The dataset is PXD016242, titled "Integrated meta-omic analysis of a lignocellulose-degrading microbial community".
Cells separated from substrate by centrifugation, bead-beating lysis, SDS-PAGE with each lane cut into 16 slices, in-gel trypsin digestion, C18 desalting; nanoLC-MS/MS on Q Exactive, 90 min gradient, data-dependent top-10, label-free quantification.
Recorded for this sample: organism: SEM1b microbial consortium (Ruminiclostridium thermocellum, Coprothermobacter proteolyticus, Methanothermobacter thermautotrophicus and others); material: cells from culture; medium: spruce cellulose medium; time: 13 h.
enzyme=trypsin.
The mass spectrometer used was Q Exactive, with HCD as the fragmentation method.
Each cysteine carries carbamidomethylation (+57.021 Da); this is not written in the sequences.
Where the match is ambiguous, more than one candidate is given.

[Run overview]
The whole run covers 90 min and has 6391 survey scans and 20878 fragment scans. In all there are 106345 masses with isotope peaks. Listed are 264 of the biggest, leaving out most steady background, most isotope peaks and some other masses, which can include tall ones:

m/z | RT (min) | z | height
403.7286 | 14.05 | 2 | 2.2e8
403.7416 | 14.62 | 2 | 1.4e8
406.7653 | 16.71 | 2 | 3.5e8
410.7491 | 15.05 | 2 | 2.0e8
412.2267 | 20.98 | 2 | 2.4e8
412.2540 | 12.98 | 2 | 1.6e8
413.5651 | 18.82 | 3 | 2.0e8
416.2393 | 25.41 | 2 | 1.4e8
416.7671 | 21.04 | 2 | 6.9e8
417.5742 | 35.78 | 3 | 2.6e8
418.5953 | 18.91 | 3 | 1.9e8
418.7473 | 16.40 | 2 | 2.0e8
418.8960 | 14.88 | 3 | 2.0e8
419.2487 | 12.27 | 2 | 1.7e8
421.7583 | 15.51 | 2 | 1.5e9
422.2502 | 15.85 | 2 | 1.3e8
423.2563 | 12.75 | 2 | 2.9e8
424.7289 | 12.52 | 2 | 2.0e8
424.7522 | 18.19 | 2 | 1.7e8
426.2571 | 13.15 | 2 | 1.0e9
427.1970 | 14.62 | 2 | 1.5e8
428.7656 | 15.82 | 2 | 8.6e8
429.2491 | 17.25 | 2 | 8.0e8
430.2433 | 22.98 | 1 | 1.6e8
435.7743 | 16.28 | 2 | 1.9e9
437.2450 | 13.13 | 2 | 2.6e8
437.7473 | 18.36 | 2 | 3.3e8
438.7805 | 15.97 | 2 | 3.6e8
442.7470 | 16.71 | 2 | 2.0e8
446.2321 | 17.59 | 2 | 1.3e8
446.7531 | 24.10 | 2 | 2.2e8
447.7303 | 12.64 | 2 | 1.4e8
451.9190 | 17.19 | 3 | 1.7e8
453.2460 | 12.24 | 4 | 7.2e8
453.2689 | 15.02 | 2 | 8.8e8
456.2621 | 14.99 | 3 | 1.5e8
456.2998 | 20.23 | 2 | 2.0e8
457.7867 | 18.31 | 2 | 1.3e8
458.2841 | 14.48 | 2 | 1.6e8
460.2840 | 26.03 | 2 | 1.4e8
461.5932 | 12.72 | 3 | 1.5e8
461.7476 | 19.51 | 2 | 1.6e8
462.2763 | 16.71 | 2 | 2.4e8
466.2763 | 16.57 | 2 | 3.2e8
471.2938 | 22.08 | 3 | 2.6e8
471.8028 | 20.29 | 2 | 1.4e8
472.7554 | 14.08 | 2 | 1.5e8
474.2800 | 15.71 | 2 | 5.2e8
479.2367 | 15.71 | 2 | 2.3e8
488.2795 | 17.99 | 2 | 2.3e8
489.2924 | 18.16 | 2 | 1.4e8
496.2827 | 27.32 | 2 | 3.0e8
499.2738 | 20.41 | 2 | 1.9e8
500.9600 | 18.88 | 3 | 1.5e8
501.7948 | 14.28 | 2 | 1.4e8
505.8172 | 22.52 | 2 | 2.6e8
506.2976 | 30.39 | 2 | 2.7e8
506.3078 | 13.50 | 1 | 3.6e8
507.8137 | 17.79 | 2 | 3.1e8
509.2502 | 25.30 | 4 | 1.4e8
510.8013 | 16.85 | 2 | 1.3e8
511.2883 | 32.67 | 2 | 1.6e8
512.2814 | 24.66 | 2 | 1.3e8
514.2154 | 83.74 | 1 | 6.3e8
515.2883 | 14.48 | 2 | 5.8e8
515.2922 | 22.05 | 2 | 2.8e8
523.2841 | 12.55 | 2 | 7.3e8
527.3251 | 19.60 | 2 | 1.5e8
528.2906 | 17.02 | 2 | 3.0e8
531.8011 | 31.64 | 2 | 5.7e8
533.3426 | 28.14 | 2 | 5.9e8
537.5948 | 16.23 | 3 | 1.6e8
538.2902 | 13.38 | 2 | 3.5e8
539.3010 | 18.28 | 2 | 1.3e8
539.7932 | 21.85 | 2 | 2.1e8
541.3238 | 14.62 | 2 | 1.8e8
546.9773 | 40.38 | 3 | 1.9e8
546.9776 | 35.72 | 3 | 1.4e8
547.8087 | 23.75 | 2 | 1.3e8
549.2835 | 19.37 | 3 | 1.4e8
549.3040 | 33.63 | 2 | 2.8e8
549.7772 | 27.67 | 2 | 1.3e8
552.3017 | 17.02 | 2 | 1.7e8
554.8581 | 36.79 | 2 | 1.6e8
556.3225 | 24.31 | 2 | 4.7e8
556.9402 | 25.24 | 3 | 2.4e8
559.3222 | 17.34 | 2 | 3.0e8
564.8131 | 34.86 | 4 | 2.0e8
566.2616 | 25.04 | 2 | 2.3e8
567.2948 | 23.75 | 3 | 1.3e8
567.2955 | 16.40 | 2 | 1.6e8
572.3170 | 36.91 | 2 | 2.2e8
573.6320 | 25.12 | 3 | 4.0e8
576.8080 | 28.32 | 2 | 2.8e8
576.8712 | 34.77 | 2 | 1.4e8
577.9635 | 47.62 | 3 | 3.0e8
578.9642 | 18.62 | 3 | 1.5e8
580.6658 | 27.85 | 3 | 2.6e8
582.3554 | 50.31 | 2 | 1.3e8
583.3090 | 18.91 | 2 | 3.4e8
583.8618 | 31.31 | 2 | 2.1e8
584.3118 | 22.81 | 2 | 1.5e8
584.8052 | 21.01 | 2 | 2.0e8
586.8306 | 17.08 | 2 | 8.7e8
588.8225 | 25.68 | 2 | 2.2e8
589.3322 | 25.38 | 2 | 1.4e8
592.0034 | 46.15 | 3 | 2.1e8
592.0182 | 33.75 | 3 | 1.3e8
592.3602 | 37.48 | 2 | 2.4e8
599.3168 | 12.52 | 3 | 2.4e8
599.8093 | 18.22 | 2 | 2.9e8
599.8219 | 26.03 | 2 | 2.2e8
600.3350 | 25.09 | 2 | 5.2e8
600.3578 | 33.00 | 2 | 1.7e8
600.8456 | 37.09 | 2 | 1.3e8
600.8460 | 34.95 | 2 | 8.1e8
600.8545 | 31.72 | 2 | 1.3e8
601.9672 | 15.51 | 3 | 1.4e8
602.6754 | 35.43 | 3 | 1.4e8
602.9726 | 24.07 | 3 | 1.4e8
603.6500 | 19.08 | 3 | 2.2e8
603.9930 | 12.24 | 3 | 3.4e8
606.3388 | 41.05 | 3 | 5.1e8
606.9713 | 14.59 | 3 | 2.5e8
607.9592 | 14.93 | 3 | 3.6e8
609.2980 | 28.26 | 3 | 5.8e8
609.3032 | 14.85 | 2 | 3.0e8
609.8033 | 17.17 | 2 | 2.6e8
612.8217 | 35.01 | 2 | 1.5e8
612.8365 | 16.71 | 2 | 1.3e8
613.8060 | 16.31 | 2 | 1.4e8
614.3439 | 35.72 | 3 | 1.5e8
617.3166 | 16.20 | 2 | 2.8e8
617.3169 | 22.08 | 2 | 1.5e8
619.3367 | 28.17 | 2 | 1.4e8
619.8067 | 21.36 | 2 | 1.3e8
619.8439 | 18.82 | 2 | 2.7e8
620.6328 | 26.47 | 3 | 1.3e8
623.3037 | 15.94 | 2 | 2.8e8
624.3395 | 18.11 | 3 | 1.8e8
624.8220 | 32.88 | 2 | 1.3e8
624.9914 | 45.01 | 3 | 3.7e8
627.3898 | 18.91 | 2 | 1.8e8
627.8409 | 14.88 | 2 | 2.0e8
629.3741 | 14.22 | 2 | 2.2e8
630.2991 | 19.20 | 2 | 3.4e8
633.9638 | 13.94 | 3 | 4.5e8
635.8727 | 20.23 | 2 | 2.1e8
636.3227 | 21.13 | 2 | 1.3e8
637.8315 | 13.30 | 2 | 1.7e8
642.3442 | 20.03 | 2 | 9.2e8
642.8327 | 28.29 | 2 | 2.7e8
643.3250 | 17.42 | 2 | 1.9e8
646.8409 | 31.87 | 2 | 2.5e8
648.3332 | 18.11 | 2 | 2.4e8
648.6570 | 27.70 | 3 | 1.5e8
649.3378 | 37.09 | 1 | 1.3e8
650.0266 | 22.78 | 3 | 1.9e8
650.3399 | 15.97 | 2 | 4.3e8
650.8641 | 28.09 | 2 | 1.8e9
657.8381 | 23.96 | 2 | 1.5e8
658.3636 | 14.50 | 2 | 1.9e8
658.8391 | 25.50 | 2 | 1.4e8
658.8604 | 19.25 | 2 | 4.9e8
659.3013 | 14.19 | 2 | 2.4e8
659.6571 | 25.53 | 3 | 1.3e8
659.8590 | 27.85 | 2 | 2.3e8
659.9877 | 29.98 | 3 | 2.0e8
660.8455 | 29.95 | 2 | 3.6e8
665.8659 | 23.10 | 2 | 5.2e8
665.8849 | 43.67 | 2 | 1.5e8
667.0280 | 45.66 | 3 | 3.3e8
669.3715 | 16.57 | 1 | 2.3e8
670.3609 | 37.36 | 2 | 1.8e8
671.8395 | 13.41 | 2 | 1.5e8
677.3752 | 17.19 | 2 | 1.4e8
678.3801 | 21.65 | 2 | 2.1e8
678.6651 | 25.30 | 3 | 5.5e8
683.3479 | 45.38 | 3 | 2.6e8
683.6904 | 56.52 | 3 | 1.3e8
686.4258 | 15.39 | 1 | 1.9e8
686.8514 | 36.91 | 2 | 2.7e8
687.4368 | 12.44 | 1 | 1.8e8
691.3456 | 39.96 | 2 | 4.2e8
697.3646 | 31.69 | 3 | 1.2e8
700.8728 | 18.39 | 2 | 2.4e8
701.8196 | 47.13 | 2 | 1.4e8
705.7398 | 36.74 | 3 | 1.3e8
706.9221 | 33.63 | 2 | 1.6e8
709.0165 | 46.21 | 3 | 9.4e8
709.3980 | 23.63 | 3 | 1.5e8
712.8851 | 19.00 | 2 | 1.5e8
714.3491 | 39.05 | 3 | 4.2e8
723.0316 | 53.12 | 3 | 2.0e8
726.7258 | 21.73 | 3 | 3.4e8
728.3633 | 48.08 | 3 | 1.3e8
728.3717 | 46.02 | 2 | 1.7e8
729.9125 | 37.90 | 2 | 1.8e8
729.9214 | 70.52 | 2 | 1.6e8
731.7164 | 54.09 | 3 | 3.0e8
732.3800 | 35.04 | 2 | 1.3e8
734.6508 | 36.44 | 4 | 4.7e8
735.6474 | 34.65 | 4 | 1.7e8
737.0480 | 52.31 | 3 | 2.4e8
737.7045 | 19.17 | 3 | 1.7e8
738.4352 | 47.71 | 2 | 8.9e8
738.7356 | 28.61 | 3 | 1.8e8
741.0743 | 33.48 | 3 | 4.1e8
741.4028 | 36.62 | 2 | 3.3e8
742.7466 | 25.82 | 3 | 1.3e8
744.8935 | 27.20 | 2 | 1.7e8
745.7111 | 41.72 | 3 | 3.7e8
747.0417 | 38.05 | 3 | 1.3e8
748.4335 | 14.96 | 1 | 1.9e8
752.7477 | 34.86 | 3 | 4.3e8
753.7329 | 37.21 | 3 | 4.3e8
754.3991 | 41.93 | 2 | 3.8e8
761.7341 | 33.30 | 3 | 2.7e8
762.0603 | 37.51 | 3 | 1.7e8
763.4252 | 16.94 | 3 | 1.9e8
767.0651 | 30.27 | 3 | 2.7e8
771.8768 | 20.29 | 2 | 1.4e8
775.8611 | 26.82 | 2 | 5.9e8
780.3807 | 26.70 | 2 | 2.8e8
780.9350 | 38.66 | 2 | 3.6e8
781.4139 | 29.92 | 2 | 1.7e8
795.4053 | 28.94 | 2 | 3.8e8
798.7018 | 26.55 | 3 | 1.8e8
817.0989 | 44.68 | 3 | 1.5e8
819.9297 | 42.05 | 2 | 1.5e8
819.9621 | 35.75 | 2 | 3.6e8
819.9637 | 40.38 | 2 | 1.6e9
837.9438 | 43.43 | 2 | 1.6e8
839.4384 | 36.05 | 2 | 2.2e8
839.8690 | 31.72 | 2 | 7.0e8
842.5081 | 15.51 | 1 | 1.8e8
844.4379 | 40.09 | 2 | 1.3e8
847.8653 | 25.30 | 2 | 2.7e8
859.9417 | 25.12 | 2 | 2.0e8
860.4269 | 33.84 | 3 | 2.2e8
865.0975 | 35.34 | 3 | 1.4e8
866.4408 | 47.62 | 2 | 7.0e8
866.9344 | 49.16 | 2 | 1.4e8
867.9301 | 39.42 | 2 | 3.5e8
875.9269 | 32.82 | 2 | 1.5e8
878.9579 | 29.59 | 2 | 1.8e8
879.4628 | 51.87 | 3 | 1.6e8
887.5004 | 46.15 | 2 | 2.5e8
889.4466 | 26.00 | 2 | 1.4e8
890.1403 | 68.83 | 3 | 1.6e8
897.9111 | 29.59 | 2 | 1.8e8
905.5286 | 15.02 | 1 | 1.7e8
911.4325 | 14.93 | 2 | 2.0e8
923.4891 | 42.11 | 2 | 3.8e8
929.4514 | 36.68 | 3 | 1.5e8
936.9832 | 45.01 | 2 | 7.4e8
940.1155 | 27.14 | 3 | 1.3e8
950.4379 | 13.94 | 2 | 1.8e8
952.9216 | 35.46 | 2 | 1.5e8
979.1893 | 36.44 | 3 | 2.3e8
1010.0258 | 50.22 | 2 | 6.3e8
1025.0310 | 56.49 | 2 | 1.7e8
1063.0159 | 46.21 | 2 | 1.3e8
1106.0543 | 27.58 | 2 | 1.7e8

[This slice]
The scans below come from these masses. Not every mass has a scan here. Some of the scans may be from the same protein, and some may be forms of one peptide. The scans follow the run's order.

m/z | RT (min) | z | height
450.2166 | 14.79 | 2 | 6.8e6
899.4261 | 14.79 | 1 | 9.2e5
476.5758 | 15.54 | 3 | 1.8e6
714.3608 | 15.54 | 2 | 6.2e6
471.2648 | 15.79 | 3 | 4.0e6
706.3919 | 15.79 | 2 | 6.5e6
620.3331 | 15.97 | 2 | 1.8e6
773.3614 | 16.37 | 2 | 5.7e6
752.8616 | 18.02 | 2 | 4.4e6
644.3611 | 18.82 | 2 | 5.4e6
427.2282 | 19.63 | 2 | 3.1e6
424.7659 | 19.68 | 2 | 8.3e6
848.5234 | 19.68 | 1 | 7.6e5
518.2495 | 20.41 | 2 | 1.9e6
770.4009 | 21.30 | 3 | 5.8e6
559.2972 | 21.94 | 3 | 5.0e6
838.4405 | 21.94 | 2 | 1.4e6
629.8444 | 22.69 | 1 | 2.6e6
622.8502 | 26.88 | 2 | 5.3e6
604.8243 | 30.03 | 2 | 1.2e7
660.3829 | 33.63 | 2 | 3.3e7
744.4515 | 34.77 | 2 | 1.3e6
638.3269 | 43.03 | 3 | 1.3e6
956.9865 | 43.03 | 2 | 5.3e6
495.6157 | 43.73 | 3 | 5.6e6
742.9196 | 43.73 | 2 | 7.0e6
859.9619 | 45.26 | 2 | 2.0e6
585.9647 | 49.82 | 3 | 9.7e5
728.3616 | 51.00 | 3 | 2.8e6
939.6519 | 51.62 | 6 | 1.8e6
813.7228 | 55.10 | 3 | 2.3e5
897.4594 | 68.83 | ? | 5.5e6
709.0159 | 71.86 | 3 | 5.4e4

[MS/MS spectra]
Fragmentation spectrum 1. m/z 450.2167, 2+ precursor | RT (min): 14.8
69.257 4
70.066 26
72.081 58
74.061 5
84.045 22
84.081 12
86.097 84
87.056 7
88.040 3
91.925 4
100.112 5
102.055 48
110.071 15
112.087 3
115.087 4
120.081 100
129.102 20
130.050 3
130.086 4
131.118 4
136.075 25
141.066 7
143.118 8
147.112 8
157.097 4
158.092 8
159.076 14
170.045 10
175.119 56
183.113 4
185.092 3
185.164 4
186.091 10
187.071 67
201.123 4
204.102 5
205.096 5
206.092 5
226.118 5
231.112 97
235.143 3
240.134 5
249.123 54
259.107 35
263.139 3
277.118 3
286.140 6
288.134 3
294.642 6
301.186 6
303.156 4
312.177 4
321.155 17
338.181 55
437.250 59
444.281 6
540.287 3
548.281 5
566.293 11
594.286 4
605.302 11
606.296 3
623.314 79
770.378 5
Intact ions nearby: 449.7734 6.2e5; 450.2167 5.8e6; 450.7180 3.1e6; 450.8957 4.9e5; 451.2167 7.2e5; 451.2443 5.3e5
Peak assignments:
72.08	imm(V)
84.05	imm(E-H2O)
102.06	a1
112.09	imm(R-NH3)
120.08	imm(F)
136.08	imm(Y)
158.09	y1-NH3
159.08	int. GE-CO
175.12	y1
187.07	int. GE
205.10	int. FG
235.14	int. VY-CO
249.12	a2
259.11	b2-H2O
263.14	int. VY
277.12	b2
286.14	int. GEV
303.16	y5-H2O(2+)
321.16	y2-NH3
338.18	y2
437.25	y3
548.28	y4-H2O
566.29	y4
605.30	y5-H2O
623.31	y5
770.38	y6
Candidate: EFGEVYR
Estimated confidence: 99%
Source protein: Glycosyl transferase group 1 (Cthe_3114, A3DK30, Acetivibrio thermocellus)

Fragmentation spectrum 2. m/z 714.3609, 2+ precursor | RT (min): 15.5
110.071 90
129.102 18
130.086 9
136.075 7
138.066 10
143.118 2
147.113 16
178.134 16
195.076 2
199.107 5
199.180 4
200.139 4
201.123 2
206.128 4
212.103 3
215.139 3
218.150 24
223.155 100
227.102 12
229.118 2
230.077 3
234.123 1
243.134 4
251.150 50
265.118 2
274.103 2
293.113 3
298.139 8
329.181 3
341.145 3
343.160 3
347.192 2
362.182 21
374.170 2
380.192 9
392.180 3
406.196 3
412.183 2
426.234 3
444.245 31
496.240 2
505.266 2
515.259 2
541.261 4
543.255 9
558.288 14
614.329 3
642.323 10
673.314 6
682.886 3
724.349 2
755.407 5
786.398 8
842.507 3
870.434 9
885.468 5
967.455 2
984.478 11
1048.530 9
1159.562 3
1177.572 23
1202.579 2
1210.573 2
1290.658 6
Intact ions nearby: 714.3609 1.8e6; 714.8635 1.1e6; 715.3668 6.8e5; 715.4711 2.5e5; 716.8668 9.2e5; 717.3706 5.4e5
Peak assignments:
110.07	imm(H)
129.10	y1-H2O
130.09	y1-NH3
136.08	imm(Y)
147.11	y1
199.11	int. PE-CO
200.14	y2-H2O
201.12	y2-NH3
212.10	int. NP
215.14	int. IE-CO
218.15	y2
223.16	a2
227.10	int. PE
229.12	int. LD
230.08	int. DN
243.13	int. IE
251.15	b2
265.12	int. EY-CO
293.11	int. EY
298.14	int. PEA
329.18	y3-H2O
341.15	int. NPE
343.16	int. LDN
347.19	y3
362.18	b3-H2O
374.17	int. EYV-H2O
380.19	b3
392.18	int. EYV
406.20	int. IEY
412.18	int. NPEA
426.23	y4-H2O
444.25	y4
505.27	int. IEYV
515.26	a4
543.26	b4
558.29	y5
614.33	a5
642.32	b5
673.31	y6
755.41	b6
786.40	y7
870.43	b7
885.47	y8
967.46	b8-NH3
984.48	b8
1048.53	y9
1159.56	y10-H2O
1177.57	y10
1210.57	b10
1290.66	y11
Candidate: HIEYVLDNPEAK
Estimated confidence: 99%
Source protein: Glycosyl transferase group 1 (Cthe_3114, A3DK30, Acetivibrio thermocellus)

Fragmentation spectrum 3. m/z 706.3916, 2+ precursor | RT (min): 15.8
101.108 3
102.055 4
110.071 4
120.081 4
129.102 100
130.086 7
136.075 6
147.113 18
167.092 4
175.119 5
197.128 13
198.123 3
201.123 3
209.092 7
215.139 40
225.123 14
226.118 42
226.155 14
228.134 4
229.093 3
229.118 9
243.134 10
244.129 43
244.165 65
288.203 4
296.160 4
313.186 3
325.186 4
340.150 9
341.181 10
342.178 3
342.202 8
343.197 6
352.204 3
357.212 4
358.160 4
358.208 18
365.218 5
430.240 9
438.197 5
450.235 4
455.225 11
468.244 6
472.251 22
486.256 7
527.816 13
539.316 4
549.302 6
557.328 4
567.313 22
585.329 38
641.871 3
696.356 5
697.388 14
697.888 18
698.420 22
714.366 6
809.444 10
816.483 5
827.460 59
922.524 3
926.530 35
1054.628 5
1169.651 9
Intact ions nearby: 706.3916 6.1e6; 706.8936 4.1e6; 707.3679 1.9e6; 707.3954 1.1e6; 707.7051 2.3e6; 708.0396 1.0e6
Peak assignments:
101.11	imm(K)
102.06	a1
129.10	y1-H2O
130.09	y1-NH3
147.11	y1
201.12	int. LD-CO
215.14	a2
225.12	b2-H2O
226.16	y2-H2O
228.13	int. IN
229.09	int. NN
229.12	int. LD
243.13	b2
244.13	int. DK
244.17	y2
340.15	b3-H2O
341.18	y3-NH3
342.18	int. INN
342.20	int. VEL
343.20	int. DKV
357.21	int. LDK
358.16	b3
358.21	y3
455.23	y4-NH3
468.24	b4-H2O
472.25	y4
486.26	b4
527.82	y9(2+)
557.33	a5
567.31	b5-H2O
585.33	b5
641.87	y11(2+)
696.36	b6-H2O
697.39	parent-H2O(2+)
697.89	parent-H2O(2+) iso1
698.42	y6
714.37	b6
809.44	b7-H2O
922.52	b8-H2O
926.53	y8
1054.63	y9
1169.65	y10
Candidate: ELDKVELINNPK
Estimated confidence: 99%
Source protein: Glycosyl transferase group 1 (Cthe_3114, A3DK30, Acetivibrio thermocellus)

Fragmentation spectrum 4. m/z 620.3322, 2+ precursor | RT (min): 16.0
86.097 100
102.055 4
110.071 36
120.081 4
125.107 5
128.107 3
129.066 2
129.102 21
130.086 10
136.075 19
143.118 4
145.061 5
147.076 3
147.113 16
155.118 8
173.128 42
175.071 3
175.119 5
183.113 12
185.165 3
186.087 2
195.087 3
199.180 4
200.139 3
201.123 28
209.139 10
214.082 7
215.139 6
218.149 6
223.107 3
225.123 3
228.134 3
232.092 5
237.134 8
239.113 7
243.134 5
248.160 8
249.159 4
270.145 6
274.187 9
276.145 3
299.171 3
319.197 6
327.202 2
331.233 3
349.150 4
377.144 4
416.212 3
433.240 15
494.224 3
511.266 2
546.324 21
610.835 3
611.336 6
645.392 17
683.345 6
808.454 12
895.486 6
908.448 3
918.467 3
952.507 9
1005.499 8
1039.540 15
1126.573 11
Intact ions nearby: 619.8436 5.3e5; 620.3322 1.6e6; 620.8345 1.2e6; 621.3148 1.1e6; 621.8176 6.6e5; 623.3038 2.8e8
Peak assignments:
86.10	imm(L/I)
129.10	y1-H2O
130.09	y1-NH3
136.08	imm(Y)
145.06	int. SG
147.08	int. SS-CO
147.11	y1
173.13	a2
175.07	int. SS
183.11	b2-H2O
186.09	int. NA
200.14	int. LN-CO
201.12	b2
214.08	int. SSG-H2O
228.13	int. LN
232.09	int. SSG
248.16	y2
270.15	b3-H2O
299.17	int. LNA
319.20	y3
327.20	int. VLN
416.21	y4-NH3
433.24	y4
511.27	y10-H2O(2+)
546.32	y5
645.39	y6
808.45	y7
895.49	y8
952.51	y9
1039.54	y10
1126.57	y11
Candidate: LSSGSYVLNATK
Estimated confidence: 99%
Source protein: Elongation factor G (fusA, A3DIZ9, Acetivibrio thermocellus)

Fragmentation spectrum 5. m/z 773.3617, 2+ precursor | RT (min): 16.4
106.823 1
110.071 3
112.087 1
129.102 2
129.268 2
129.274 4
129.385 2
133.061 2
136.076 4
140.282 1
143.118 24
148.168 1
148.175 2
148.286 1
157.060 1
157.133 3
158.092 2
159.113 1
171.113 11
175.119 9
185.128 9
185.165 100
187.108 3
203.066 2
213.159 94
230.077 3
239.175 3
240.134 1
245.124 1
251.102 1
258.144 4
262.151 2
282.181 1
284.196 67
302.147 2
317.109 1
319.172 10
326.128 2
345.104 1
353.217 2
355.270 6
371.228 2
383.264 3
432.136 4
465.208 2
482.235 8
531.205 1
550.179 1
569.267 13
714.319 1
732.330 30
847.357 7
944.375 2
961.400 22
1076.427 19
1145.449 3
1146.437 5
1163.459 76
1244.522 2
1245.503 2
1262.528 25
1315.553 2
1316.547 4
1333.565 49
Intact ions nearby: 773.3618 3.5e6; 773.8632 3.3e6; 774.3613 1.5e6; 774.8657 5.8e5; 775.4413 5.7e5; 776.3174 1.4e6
Peak assignments:
112.09	imm(R-NH3)
136.08	imm(Y)
143.12	int. AV-CO
157.13	int. IA-CO
158.09	y1-NH3
159.11	int. VS-CO
171.11	int. AV
175.12	y1
185.13	int. IA
185.17	a2
187.11	int. VS
203.07	int. SD
213.16	b2
230.08	int. DN
240.13	int. AVS-H2O
245.12	y2-NH3
251.10	int. YS
258.14	int. AVS
262.15	y2
284.20	b3
302.15	y3-NH3
317.11	int. SDN
319.17	y3
345.10	int. DND
355.27	a4
371.23	int. IAVS
383.26	b4
432.14	int. SDND
465.21	y4-NH3
482.24	y4
569.27	y5
714.32	y6-H2O
732.33	y6
847.36	y7
944.38	y8-NH3
961.40	y8
1076.43	y9
1145.45	y10-H2O
1146.44	y10-NH3
1163.46	y10
1244.52	y11-H2O
1245.50	y11-NH3
1262.53	y11
1315.55	y12-H2O
1316.55	y12-NH3
1333.57	y12
Candidate: VIAVSDNDYSYGSR
Estimated confidence: 99%
Source protein: Glycosyl transferase group 1 (Cthe_3114, A3DK30, Acetivibrio thermocellus)

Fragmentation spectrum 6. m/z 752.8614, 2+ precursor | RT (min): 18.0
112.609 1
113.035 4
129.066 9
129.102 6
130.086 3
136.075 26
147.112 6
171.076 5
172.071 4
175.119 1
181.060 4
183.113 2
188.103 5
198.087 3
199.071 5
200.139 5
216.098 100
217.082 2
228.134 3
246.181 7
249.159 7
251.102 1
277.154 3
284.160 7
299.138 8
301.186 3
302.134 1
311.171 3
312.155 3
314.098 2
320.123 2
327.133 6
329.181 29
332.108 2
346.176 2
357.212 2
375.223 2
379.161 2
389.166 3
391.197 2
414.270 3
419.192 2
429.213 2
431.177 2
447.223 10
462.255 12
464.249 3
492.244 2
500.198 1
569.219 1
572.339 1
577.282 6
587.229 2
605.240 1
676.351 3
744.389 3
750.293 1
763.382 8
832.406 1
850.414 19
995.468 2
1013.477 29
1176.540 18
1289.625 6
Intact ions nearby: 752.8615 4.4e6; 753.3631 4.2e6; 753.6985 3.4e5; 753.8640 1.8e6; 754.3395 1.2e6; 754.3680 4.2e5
Peak assignments:
129.10	y1-H2O
130.09	y1-NH3
136.08	imm(Y)
147.11	y1
188.10	a2
198.09	b2-H2O
199.07	b2-NH3
200.14	int. NL-CO
216.10	b2
217.08	int. SE
228.13	int. NL
246.18	y2
249.16	int. LY-CO
251.10	int. YS
277.15	int. LY
299.14	int. YY-CO
301.19	a3
302.13	int. SVD
311.17	b3-H2O
312.16	b3-NH3
314.10	int. DSE-H2O
327.13	int. YY
329.18	b3
332.11	int. DSE
357.21	y3-H2O
375.22	y3
389.17	int. SSVD
391.20	int. NLY
431.18	int. VDSE
462.26	y4
464.25	a4
492.24	b4
577.28	y5
676.35	y6
763.38	y7
832.41	y8-H2O
850.41	y8
995.47	y9-H2O
1013.48	y9
1176.54	y10
1289.63	y11
Candidate: TNLYYSSVDSEVK
Estimated confidence: 99%
Source protein: non-specific protein-tyrosine kinase (Cthe_1363, A3DF66, Acetivibrio thermocellus)

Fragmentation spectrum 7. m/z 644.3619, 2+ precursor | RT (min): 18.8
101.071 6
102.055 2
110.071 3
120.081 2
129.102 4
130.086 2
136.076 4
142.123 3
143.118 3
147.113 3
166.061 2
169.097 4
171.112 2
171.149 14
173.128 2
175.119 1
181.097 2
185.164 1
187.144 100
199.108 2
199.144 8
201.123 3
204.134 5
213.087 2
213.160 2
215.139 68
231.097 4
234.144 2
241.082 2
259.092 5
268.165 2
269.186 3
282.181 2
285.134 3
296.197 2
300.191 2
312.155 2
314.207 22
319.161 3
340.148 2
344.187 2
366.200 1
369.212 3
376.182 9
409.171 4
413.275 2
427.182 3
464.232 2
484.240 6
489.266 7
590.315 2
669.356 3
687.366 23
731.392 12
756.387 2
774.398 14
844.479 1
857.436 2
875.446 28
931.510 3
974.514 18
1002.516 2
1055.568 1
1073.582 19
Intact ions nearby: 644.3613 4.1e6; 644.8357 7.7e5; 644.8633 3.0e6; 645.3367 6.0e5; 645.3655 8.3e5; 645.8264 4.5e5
Peak assignments:
129.10	y1-H2O
130.09	y1-NH3
143.12	int. LG-CO
147.11	y1
171.11	int. LG
171.15	int. VV-CO
173.13	int. VT-CO
181.10	int. PT-H2O
185.16	int. IV-CO
187.14	a2
199.11	int. PT
199.14	int. VV
201.12	int. VT
204.13	y2
213.16	int. IV
215.14	b2
282.18	int. VVT-H2O
296.20	b3-H2O
300.19	int. VVT
314.21	b3
319.16	y3
344.19	y7(2+)
369.21	int. PTLG
376.18	y4
413.28	b4
484.24	int. PTLGD
489.27	y5
590.32	y6
669.36	y7-H2O
687.37	y7
756.39	y8-H2O
774.40	y8
857.44	y9-H2O
875.45	y9
974.51	y10
1055.57	y11-H2O
1073.58	y11
Candidate: TIVVTSPTLGDGK
Estimated confidence: 99%
Source protein: non-specific protein-tyrosine kinase (Cthe_1363, A3DF66, Acetivibrio thermocellus)

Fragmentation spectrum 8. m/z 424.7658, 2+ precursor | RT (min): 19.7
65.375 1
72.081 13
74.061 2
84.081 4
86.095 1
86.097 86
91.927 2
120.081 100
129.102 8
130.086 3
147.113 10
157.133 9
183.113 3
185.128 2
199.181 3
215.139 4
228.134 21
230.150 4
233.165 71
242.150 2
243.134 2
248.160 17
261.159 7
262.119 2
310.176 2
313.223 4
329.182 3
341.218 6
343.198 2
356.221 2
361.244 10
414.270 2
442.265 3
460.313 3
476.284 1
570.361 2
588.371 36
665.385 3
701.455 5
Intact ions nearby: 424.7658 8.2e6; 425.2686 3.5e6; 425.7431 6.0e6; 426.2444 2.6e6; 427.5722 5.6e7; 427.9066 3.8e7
Peak assignments:
72.08	imm(V)
74.06	imm(T)
84.08	imm(K-NH3)
86.10	imm(L/I)
120.08	imm(F)
129.10	y1-H2O
130.09	y1-NH3
147.11	y1
215.14	int. LT
228.13	int. GAV
230.15	y2-H2O
233.17	a2
242.15	int. IGA
248.16	y2
261.16	b2
341.22	int. IGAV
361.24	y3
460.31	y4
570.36	y6-H2O
588.37	y6
701.46	y7
Candidate: FIGAVLTK
Estimated confidence: 99%
Source protein: non-specific protein-tyrosine kinase (Cthe_1363, A3DF66, Acetivibrio thermocellus)

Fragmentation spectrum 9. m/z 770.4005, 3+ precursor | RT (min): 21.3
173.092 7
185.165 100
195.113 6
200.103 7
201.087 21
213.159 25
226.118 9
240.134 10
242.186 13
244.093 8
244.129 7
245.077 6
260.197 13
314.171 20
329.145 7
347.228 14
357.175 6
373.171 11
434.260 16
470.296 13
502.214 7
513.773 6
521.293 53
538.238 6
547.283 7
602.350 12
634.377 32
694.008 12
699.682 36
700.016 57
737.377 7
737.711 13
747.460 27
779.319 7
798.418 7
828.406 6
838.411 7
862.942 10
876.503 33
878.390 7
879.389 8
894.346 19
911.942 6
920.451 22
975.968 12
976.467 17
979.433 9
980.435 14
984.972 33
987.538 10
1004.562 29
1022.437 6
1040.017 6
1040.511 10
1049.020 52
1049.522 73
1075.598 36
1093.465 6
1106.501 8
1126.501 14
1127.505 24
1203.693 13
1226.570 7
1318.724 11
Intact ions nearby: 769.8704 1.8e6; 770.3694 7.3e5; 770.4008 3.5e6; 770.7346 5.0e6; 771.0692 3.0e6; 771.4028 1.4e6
Peak assignments: none
Candidate: no peptide assigned

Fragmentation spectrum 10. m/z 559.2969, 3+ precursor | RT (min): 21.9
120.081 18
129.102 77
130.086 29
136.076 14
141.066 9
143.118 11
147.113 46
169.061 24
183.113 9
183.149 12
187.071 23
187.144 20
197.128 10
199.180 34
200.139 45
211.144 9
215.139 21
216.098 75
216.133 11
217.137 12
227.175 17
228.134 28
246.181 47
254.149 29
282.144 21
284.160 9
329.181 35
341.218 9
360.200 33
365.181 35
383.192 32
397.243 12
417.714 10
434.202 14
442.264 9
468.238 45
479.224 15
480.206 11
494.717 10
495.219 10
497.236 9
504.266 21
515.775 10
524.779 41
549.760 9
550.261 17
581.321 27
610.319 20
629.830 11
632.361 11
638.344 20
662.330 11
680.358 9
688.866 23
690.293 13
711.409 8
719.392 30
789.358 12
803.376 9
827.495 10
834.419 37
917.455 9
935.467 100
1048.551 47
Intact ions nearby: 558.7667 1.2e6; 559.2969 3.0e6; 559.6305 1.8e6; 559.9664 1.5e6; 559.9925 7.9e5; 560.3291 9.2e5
Peak assignments:
129.10	y1-H2O
130.09	y1-NH3
147.11	y1
169.06	b2-H2O
187.07	b2
187.14	int. LT-CO
197.13	int. LT-H2O
199.18	int. LL-CO
200.14	int. NL-CO
215.14	int. LT
216.10	int. TN
216.13	int. SK
227.18	int. LL
228.13	int. NL
246.18	y2
282.14	b3-H2O
329.18	int. LTN
341.22	int. NLL
360.20	y6(2+)
383.19	b4-H2O
417.71	y7(2+)
442.26	int. LTNL
468.24	y8(2+)
497.24	b5-H2O
504.27	y4
515.78	y9-H2O(2+)
524.78	y9(2+)
581.32	y10(2+)
610.32	b6-H2O
629.83	y11-NH3(2+)
632.36	y5
638.34	y11(2+)
680.36	y12-NH3(2+)
688.87	y12(2+)
719.39	y6
834.42	y7
917.46	y8-H2O
935.47	y8
1048.55	y9
Candidate: EGLTNLLTDSKEEVK
Estimated confidence: 99%
Source protein: non-specific protein-tyrosine kinase (Cthe_1363, A3DF66, Acetivibrio thermocellus)

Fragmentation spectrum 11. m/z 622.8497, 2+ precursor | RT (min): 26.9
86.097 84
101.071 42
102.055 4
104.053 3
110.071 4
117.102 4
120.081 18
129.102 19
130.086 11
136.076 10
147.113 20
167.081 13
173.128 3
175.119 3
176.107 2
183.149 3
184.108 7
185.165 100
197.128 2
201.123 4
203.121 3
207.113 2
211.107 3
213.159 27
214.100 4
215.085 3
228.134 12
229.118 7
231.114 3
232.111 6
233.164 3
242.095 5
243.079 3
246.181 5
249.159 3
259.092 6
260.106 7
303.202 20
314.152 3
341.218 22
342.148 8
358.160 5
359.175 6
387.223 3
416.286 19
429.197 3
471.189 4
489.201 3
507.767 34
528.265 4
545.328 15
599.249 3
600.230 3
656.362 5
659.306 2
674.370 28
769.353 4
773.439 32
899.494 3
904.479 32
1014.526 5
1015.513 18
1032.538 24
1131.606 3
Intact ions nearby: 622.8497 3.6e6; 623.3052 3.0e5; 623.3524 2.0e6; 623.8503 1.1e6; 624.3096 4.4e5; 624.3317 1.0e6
Peak assignments:
86.10	imm(L/I)
101.07	imm(Q)
102.06	imm(E)
104.05	imm(M)
129.10	y1-H2O
130.09	y1-NH3
147.11	y1
185.17	a2
201.12	int. VE-CO
203.12	int. MV-CO
211.11	int. VE-H2O
213.16	b2
228.13	int. VQ
229.12	int. VE
231.11	int. MV
232.11	int. QM-CO
246.18	y2
259.09	int. EE
260.11	int. QM
303.20	y3
341.22	b3
358.16	int. VEE
359.18	int. VQM
387.22	y7(2+)
416.29	y4
429.20	int. EELG
489.20	int. MVEE
507.77	y9-H2O(2+)
545.33	y5
656.36	y6-H2O
674.37	y6
773.44	y7
904.48	y8
1014.53	y9-H2O
1015.51	y9-NH3
1032.54	y9
1131.61	y10
Candidate: LVQMVEELGVK
Estimated confidence: 99%
Source protein: Glycosyl transferase group 1 (Cthe_3114, A3DK30, Acetivibrio thermocellus)

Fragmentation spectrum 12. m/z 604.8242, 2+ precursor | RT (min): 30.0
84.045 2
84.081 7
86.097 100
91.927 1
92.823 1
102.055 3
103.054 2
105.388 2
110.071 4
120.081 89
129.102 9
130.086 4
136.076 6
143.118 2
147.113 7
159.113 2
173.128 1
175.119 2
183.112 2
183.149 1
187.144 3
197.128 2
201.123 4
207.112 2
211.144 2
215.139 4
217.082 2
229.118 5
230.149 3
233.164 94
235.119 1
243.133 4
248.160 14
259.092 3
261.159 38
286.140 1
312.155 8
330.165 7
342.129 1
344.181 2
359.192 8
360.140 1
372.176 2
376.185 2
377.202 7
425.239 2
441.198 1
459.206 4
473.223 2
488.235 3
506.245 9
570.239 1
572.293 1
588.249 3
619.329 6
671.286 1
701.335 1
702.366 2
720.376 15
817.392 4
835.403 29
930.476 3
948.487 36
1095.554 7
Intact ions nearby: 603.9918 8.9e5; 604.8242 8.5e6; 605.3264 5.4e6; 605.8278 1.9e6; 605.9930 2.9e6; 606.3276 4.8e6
Peak assignments:
84.05	imm(E-H2O)
84.08	imm(K-NH3)
86.10	imm(L/I)
102.06	imm(E)
120.08	imm(F)
129.10	y1-H2O
130.09	y1-NH3
147.11	y1
187.14	int. TL-CO
197.13	int. TL-H2O
201.12	int. ID-CO
215.14	int. TL
217.08	int. DT
229.12	int. ID
230.15	y2-H2O
233.16	a2
243.13	int. LE
248.16	y2
259.09	int. EE
261.16	b2
312.16	int. IDT-H2O
330.17	int. IDT
342.13	int. EET-H2O
344.18	int. TLE
359.19	y3-H2O
360.14	int. EET
372.18	int. LEE
376.19	int. FID
377.20	y3
459.21	int. DTLE
473.22	int. TLEE
488.24	y4-H2O
506.25	y4
619.33	y5
702.37	y6-H2O
720.38	y6
817.39	y7-H2O
835.40	y7
930.48	y8-H2O
948.49	y8
1095.55	y9
Candidate: LFIDTLEETK
Estimated confidence: 99%
Source protein: Glycosyl transferase group 1 (Cthe_3114, A3DK30, Acetivibrio thermocellus)

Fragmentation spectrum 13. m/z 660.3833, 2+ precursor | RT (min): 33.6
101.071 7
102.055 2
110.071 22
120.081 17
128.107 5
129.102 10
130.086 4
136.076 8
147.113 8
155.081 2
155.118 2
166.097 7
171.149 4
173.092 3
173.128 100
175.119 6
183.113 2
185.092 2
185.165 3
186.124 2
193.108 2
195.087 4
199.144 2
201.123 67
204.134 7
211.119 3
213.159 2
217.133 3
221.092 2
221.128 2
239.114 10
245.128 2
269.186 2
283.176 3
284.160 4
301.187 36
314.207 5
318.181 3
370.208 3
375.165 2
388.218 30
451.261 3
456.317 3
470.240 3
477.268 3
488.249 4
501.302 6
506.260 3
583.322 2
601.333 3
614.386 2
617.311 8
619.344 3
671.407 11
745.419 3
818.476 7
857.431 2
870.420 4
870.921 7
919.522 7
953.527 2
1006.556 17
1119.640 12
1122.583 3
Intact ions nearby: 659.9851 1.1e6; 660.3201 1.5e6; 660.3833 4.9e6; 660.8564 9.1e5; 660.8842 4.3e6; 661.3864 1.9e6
Peak assignments:
120.08	imm(F)
129.10	y1-H2O
130.09	y1-NH3
147.11	y1
155.08	int. PG
173.13	a2
183.11	b2-H2O
185.09	int. SP
185.17	int. VI-CO
186.12	y2-H2O
201.12	b2
204.13	y2
213.16	int. VI
283.18	y3-H2O
284.16	y3-NH3
301.19	y3
314.21	b3
318.18	int. FGL
370.21	y4-H2O
388.22	y4
451.26	y9-H2O(2+)
501.30	y5
614.39	y6
671.41	y7
818.48	y8
919.52	y9
1006.56	y10
1119.64	y11
Candidate: TVISTFGLISPGK
Estimated confidence: 99%
Source protein: Glycosyl transferase group 1 (Cthe_3114, A3DK30, Acetivibrio thermocellus)

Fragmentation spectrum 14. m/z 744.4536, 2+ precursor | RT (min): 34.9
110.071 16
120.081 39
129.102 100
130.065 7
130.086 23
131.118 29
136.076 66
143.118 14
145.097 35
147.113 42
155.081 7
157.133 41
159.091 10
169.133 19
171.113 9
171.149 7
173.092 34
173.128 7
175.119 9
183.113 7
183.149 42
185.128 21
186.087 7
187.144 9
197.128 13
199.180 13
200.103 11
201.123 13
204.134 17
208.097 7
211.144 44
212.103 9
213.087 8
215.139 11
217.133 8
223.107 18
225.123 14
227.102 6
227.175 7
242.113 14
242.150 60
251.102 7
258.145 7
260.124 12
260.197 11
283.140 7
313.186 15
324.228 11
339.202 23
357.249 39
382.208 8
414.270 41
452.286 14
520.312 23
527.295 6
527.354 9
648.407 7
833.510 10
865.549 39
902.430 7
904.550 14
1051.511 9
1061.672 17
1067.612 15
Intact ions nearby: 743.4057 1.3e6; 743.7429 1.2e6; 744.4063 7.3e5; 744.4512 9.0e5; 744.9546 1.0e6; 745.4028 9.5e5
Peak assignments:
129.10	y1-H2O
130.09	y1-NH3
147.11	y1
204.13	y2
225.12	b2-NH3
242.15	b2
283.14	int. ANP
313.19	b3
324.23	int. LPI
339.20	int. PIQ
382.21	int. ANPV
414.27	y4
452.29	int. PIQL
527.35	y5
648.41	int. PVPIQL
865.55	y8
1061.67	y10
Candidate: LQANPVPIQLPIGK
Estimated confidence: 99%
Source protein: Elongation factor G (fusA, A3DIZ9, Acetivibrio thermocellus)

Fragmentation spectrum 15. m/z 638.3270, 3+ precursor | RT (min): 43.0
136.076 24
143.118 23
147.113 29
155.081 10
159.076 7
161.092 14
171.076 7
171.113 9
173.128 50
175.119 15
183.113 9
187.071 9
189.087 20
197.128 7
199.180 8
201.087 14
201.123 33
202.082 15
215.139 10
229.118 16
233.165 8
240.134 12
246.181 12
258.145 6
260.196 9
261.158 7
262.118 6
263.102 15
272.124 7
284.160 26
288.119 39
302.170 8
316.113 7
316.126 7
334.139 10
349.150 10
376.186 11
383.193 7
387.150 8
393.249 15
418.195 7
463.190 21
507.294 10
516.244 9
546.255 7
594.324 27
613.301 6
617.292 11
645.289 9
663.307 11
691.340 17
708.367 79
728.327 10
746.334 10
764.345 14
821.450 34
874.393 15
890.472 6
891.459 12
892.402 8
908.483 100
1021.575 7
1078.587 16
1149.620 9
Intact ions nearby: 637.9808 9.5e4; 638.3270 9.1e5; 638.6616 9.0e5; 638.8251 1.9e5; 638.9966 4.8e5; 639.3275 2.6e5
Peak assignments:
143.12	int. GI-CO
147.11	y1
159.08	int. DA-CO
161.09	a2
171.08	b2-H2O
171.11	int. GI
173.13	int. SI-CO
183.11	int. SI-H2O
187.07	int. DA
189.09	b2
197.13	y3(2+)
201.09	int. AE
201.12	int. SI
202.08	int. NS
233.17	int. IF-CO
240.13	int. GIS-H2O
246.18	y2
258.15	int. GIS
261.16	int. IF
262.12	int. NF
263.10	int. FD
272.12	int. AEA
284.16	b3-H2O
302.17	b3
316.11	int. DAE
316.13	int. NSN
334.14	int. FDA
349.15	int. SNF
376.19	int. IFD
387.15	int. DAEA
393.25	y3
463.19	int. NSNF
507.29	y4
546.26	b5-H2O
594.32	y5
617.29	b6-H2O
691.34	y6-NH3
708.37	y6
746.33	b7-H2O
764.35	b7
821.45	y7
874.39	b9-H2O
890.47	y8-H2O
891.46	y8-NH3
892.40	b9
908.48	y8
1021.58	y9
1078.59	y10
1149.62	y11
Candidate: TSIFDAEAGISLNSNFVK
Estimated confidence: 99%
Source protein: Glyceraldehyde-3-phosphate dehydrogenase (Cthe_0137, A3DBP9, Acetivibrio thermocellus)

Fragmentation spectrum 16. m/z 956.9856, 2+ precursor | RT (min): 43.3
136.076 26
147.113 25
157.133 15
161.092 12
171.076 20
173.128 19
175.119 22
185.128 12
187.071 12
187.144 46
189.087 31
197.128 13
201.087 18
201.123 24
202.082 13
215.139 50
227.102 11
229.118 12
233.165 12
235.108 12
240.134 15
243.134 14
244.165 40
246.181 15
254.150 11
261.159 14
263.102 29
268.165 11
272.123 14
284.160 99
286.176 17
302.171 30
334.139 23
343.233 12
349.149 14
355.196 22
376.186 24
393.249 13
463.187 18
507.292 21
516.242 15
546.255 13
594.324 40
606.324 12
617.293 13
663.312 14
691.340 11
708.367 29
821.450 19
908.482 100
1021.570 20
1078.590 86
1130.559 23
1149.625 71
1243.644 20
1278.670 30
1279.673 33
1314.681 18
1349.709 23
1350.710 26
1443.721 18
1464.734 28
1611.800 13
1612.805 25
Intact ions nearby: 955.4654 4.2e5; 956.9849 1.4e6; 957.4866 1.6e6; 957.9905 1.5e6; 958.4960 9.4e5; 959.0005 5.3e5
Same neutral mass as scan 15, in a different charge state and at about the same time. Shared peaks include that scan's y4, y5, y6, y7, y8, y9, y10 and y11.
Peak assignments:
147.11	y1
161.09	a2
171.08	b2-H2O
173.13	int. SI-CO
187.07	int. DA
189.09	b2
201.09	int. AE
201.12	int. SI
202.08	int. NS
233.17	int. IF-CO
235.11	int. FD-CO
246.18	y2
261.16	int. IF
263.10	int. FD
272.12	int. AEA
284.16	b3-H2O
302.17	b3
334.14	int. FDA
349.15	int. SNF
376.19	int. IFD
393.25	y3
507.29	y4
546.26	b5-H2O
594.32	y5
617.29	b6-H2O
691.34	y6-NH3
708.37	y6
821.45	y7
908.48	y8
1021.57	y9
1078.59	y10
1149.63	y11
1278.67	y12
1279.67	y12 iso1
1349.71	y13
1350.71	y13 iso1
1464.73	y14
1611.80	y15
1612.81	y15 iso1
Candidate: TSIFDAEAGISLNSNFVK
Estimated confidence: 99%
Source protein: Glyceraldehyde-3-phosphate dehydrogenase (Cthe_0137, A3DBP9, Acetivibrio thermocellus)

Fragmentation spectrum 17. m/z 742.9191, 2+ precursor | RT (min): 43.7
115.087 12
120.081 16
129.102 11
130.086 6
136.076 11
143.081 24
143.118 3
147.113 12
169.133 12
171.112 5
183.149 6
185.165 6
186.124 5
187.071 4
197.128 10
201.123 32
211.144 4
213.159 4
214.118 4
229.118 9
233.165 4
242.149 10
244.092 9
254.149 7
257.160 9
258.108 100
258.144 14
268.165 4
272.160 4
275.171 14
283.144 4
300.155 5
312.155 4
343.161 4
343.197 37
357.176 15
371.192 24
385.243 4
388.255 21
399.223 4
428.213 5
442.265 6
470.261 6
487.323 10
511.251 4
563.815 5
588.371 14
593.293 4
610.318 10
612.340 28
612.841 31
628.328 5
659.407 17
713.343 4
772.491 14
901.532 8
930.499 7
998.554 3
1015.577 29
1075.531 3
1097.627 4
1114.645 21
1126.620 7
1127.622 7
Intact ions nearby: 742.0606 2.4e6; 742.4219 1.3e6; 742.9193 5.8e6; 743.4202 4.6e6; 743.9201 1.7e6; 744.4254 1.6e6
Peak assignments:
115.09	a2
129.10	y1-H2O
130.09	y1-NH3
143.08	b2
147.11	y1
185.17	int. IV-CO
186.12	int. VN-CO
187.07	int. AD
201.12	int. TV
213.16	int. IV
214.12	int. VN
229.12	int. DI
242.15	int. IQ
244.09	int. NE
254.15	int. ATV-H2O
257.16	y2-H2O
258.11	b3
258.14	y2-NH3
272.16	int. ATV
275.17	y2
300.16	int. ADI
343.16	int. VNE
343.20	a4
357.18	int. NEL
371.19	b4
385.24	int. LATV
388.26	y3
399.22	int. ADIV
428.21	int. NELA
442.27	y8-H2O(2+)
470.26	b5
487.32	y4
588.37	y5
659.41	y6
713.34	b7
772.49	y7
901.53	y8
998.55	y9-NH3
1015.58	y9
1097.63	y10-NH3
1114.65	y10
Candidate: AADIVNELATVIQK
Estimated confidence: 99%
Source protein: non-specific protein-tyrosine kinase (Cthe_1363, A3DF66, Acetivibrio thermocellus)

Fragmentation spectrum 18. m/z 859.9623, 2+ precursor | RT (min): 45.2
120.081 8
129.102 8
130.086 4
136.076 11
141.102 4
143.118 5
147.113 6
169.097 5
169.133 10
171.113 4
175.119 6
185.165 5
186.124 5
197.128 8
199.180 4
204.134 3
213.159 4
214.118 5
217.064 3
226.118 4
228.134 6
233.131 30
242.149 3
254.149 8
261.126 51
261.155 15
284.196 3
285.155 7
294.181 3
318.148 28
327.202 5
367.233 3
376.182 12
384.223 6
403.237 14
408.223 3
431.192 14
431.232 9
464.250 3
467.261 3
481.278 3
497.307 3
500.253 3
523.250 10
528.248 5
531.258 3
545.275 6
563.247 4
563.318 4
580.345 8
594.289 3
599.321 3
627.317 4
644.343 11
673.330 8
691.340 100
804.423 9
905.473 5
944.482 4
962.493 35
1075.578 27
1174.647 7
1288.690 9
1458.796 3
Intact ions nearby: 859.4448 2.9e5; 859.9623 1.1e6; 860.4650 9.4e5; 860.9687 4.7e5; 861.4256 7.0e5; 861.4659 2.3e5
Peak assignments:
120.08	imm(F)
129.10	y1-H2O
130.09	y1-NH3
141.10	int. PA-CO
143.12	int. LG-CO
147.11	y1
169.10	int. PA
171.11	int. LG
185.17	int. VI-CO
186.12	y2-H2O
197.13	b2-CH4SO
204.13	y2
213.16	int. VI
214.12	int. NV
228.13	int. IN
233.13	a2
254.15	b3-CH4SO
261.13	b2
261.16	y3
284.20	int. LGI
285.16	int. GIN
318.15	b3
327.20	int. INV
367.23	b4-CH4SO
376.18	y4
384.22	int. GINV
403.24	a4
431.19	int. PAFD
431.23	b4
481.28	b5-CH4SO
523.25	y5
528.25	b5-NH3
545.28	b5
580.35	b6-CH4SO
594.29	y6
627.32	b6-NH3
644.34	b6
673.33	y7-H2O
691.34	y7
804.42	y8
905.47	y9
944.48	y10-H2O
962.49	y10
1075.58	y11
1174.65	y12
1288.69	y13
1458.80	y15
Candidate: M[+15.9949]LGINVIGTIPAFDGGK
Estimated confidence: 99%
Source protein: non-specific protein-tyrosine kinase (Cthe_1363, A3DF66, Acetivibrio thermocellus)

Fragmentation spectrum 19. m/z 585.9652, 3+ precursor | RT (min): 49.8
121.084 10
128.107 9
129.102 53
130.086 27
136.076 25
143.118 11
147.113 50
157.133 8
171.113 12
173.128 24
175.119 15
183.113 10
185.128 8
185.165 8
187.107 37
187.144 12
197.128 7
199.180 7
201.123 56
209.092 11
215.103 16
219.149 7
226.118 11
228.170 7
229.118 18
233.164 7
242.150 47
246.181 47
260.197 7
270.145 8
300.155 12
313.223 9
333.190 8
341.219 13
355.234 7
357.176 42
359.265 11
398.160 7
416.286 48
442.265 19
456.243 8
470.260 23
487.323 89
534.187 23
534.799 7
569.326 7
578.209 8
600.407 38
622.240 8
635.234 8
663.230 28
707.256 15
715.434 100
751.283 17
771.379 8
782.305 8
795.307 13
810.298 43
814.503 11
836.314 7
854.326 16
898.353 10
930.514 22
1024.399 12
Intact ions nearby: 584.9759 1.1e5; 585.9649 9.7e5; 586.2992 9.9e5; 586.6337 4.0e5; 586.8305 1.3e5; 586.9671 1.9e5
Peak assignments: none
Candidate: no confident match

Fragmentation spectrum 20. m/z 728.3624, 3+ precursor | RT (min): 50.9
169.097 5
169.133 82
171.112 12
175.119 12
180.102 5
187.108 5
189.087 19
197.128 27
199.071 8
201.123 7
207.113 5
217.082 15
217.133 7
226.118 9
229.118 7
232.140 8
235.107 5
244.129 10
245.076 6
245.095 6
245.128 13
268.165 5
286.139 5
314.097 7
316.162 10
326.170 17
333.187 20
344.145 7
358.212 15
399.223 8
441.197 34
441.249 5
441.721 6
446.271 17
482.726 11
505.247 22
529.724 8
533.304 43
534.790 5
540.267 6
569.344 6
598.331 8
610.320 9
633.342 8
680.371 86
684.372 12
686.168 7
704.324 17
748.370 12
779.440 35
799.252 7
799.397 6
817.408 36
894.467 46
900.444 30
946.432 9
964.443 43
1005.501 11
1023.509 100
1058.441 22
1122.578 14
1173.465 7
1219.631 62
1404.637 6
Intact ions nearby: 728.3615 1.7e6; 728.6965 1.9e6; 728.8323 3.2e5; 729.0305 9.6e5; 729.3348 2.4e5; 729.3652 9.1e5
Peak assignments: none
Candidate: no confident match

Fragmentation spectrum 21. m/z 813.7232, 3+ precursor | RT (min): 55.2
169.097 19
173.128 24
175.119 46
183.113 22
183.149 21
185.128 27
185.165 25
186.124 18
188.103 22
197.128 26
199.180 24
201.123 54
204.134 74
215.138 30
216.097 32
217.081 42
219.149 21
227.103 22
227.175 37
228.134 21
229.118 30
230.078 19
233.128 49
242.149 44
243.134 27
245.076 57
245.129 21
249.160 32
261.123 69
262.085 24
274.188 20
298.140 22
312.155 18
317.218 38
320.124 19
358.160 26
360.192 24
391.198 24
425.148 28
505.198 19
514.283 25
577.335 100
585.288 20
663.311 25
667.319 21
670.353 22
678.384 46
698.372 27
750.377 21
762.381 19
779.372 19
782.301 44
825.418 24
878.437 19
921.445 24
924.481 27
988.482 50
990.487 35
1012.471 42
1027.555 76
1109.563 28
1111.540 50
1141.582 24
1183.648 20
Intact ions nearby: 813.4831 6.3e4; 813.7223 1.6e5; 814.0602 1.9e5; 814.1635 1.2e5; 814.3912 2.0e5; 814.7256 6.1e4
Peak assignments:
186.12	y2-H2O
204.13	y2
217.08	a2
245.08	b2
317.22	y3
358.16	b3
391.20	int. NYL
425.15	int. M[+15.9949]NY
505.20	b4
577.34	y5
678.38	y6
782.30	b6
825.42	y7
924.48	y8-CH4SO
988.48	y8
Candidate: DEIM[+15.9949]NYLQLSDIYM[+15.9949]TPYLGK
Estimated confidence: 99%
Source protein: Glycosyl transferase group 1 (Cthe_3114, A3DK30, Acetivibrio thermocellus)

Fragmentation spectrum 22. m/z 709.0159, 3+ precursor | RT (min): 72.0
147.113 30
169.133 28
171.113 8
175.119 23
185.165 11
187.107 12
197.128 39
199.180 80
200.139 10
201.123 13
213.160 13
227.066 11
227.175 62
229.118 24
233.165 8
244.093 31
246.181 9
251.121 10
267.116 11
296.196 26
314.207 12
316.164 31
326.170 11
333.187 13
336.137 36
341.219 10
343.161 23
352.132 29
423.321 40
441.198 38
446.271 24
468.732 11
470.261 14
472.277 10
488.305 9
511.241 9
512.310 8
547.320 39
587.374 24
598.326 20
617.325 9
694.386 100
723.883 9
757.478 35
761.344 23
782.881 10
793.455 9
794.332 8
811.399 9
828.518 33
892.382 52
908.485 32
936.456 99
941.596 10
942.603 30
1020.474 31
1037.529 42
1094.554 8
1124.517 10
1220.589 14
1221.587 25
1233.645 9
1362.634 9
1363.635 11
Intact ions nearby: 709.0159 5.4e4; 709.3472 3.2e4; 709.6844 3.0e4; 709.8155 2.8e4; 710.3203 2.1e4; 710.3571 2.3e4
Peak assignments: none
Candidate: unidentified

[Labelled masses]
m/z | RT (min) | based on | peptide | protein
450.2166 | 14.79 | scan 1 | EFGEVYR | Glycosyl transferase group 1 (A3DK30)
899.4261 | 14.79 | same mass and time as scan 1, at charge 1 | EFGEVYR | Glycosyl transferase group 1 (A3DK30)
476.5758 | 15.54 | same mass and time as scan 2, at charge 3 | HIEYVLDNPEAK | Glycosyl transferase group 1 (A3DK30)
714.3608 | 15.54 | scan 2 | HIEYVLDNPEAK | Glycosyl transferase group 1 (A3DK30)
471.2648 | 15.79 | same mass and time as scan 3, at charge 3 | ELDKVELINNPK | Glycosyl transferase group 1 (A3DK30)
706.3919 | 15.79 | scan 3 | ELDKVELINNPK | Glycosyl transferase group 1 (A3DK30)
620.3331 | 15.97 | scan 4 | LSSGSYVLNATK | fusA
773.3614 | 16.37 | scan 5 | VIAVSDNDYSYGSR | Glycosyl transferase group 1 (A3DK30)
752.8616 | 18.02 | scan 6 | TNLYYSSVDSEVK | non-specific protein-tyrosine kinase (A3DF66)
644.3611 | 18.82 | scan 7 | TIVVTSPTLGDGK | non-specific protein-tyrosine kinase (A3DF66)
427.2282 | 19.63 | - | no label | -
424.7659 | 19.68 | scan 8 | FIGAVLTK | non-specific protein-tyrosine kinase (A3DF66)
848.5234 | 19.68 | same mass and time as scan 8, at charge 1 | FIGAVLTK | non-specific protein-tyrosine kinase (A3DF66)
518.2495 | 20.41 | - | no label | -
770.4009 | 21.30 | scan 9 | no label | -
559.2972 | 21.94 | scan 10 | EGLTNLLTDSKEEVK | non-specific protein-tyrosine kinase (A3DF66)
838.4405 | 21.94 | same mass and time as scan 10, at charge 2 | EGLTNLLTDSKEEVK | non-specific protein-tyrosine kinase (A3DF66)
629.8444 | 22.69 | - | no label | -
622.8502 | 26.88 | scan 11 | LVQMVEELGVK | Glycosyl transferase group 1 (A3DK30)
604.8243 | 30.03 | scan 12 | LFIDTLEETK | Glycosyl transferase group 1 (A3DK30)
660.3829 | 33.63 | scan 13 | TVISTFGLISPGK | Glycosyl transferase group 1 (A3DK30)
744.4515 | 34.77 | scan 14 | LQANPVPIQLPIGK | fusA
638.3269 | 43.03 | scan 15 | TSIFDAEAGISLNSNFVK | Glyceraldehyde-3-phosphate dehydrogenase (A3DBP9)
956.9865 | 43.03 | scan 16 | TSIFDAEAGISLNSNFVK | Glyceraldehyde-3-phosphate dehydrogenase (A3DBP9)
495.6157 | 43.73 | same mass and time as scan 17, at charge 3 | AADIVNELATVIQK | non-specific protein-tyrosine kinase (A3DF66)
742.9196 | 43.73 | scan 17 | AADIVNELATVIQK | non-specific protein-tyrosine kinase (A3DF66)
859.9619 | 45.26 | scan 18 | M[+15.9949]LGINVIGTIPAFDGGK | non-specific protein-tyrosine kinase (A3DF66)
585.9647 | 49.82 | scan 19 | no label | -
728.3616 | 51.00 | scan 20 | no label | -
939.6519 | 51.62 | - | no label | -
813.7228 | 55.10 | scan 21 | DEIM[+15.9949]NYLQLSDIYM[+15.9949]TPYLGK | Glycosyl transferase group 1 (A3DK30)
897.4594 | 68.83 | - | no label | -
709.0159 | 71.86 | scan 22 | no label | -

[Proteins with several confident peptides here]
- Scans 1, 2, 3, 5, 11, 12, 13 and 21: 8 peptides of Glycosyl transferase group 1 (Cthe_3114, A3DK30, Acetivibrio thermocellus). These scans cover residues 32-57, 192-204, 238-244, 247-257, 270-289, 338-349 and 375-384 of its 391 residues.
- Scans 4 and 14: 2 peptides of Elongation factor G (fusA, A3DIZ9, Acetivibrio thermocellus). These scans cover residues 155-168 and 334-345 of its 697 residues.
- Scans 6, 7, 8, 10, 17 and 18: 6 peptides of non-specific protein-tyrosine kinase (Cthe_1363, A3DF66, Acetivibrio thermocellus). These scans cover residues 131-144, 210-226, 265-290, 330-344 and 442-449 of its 464 residues.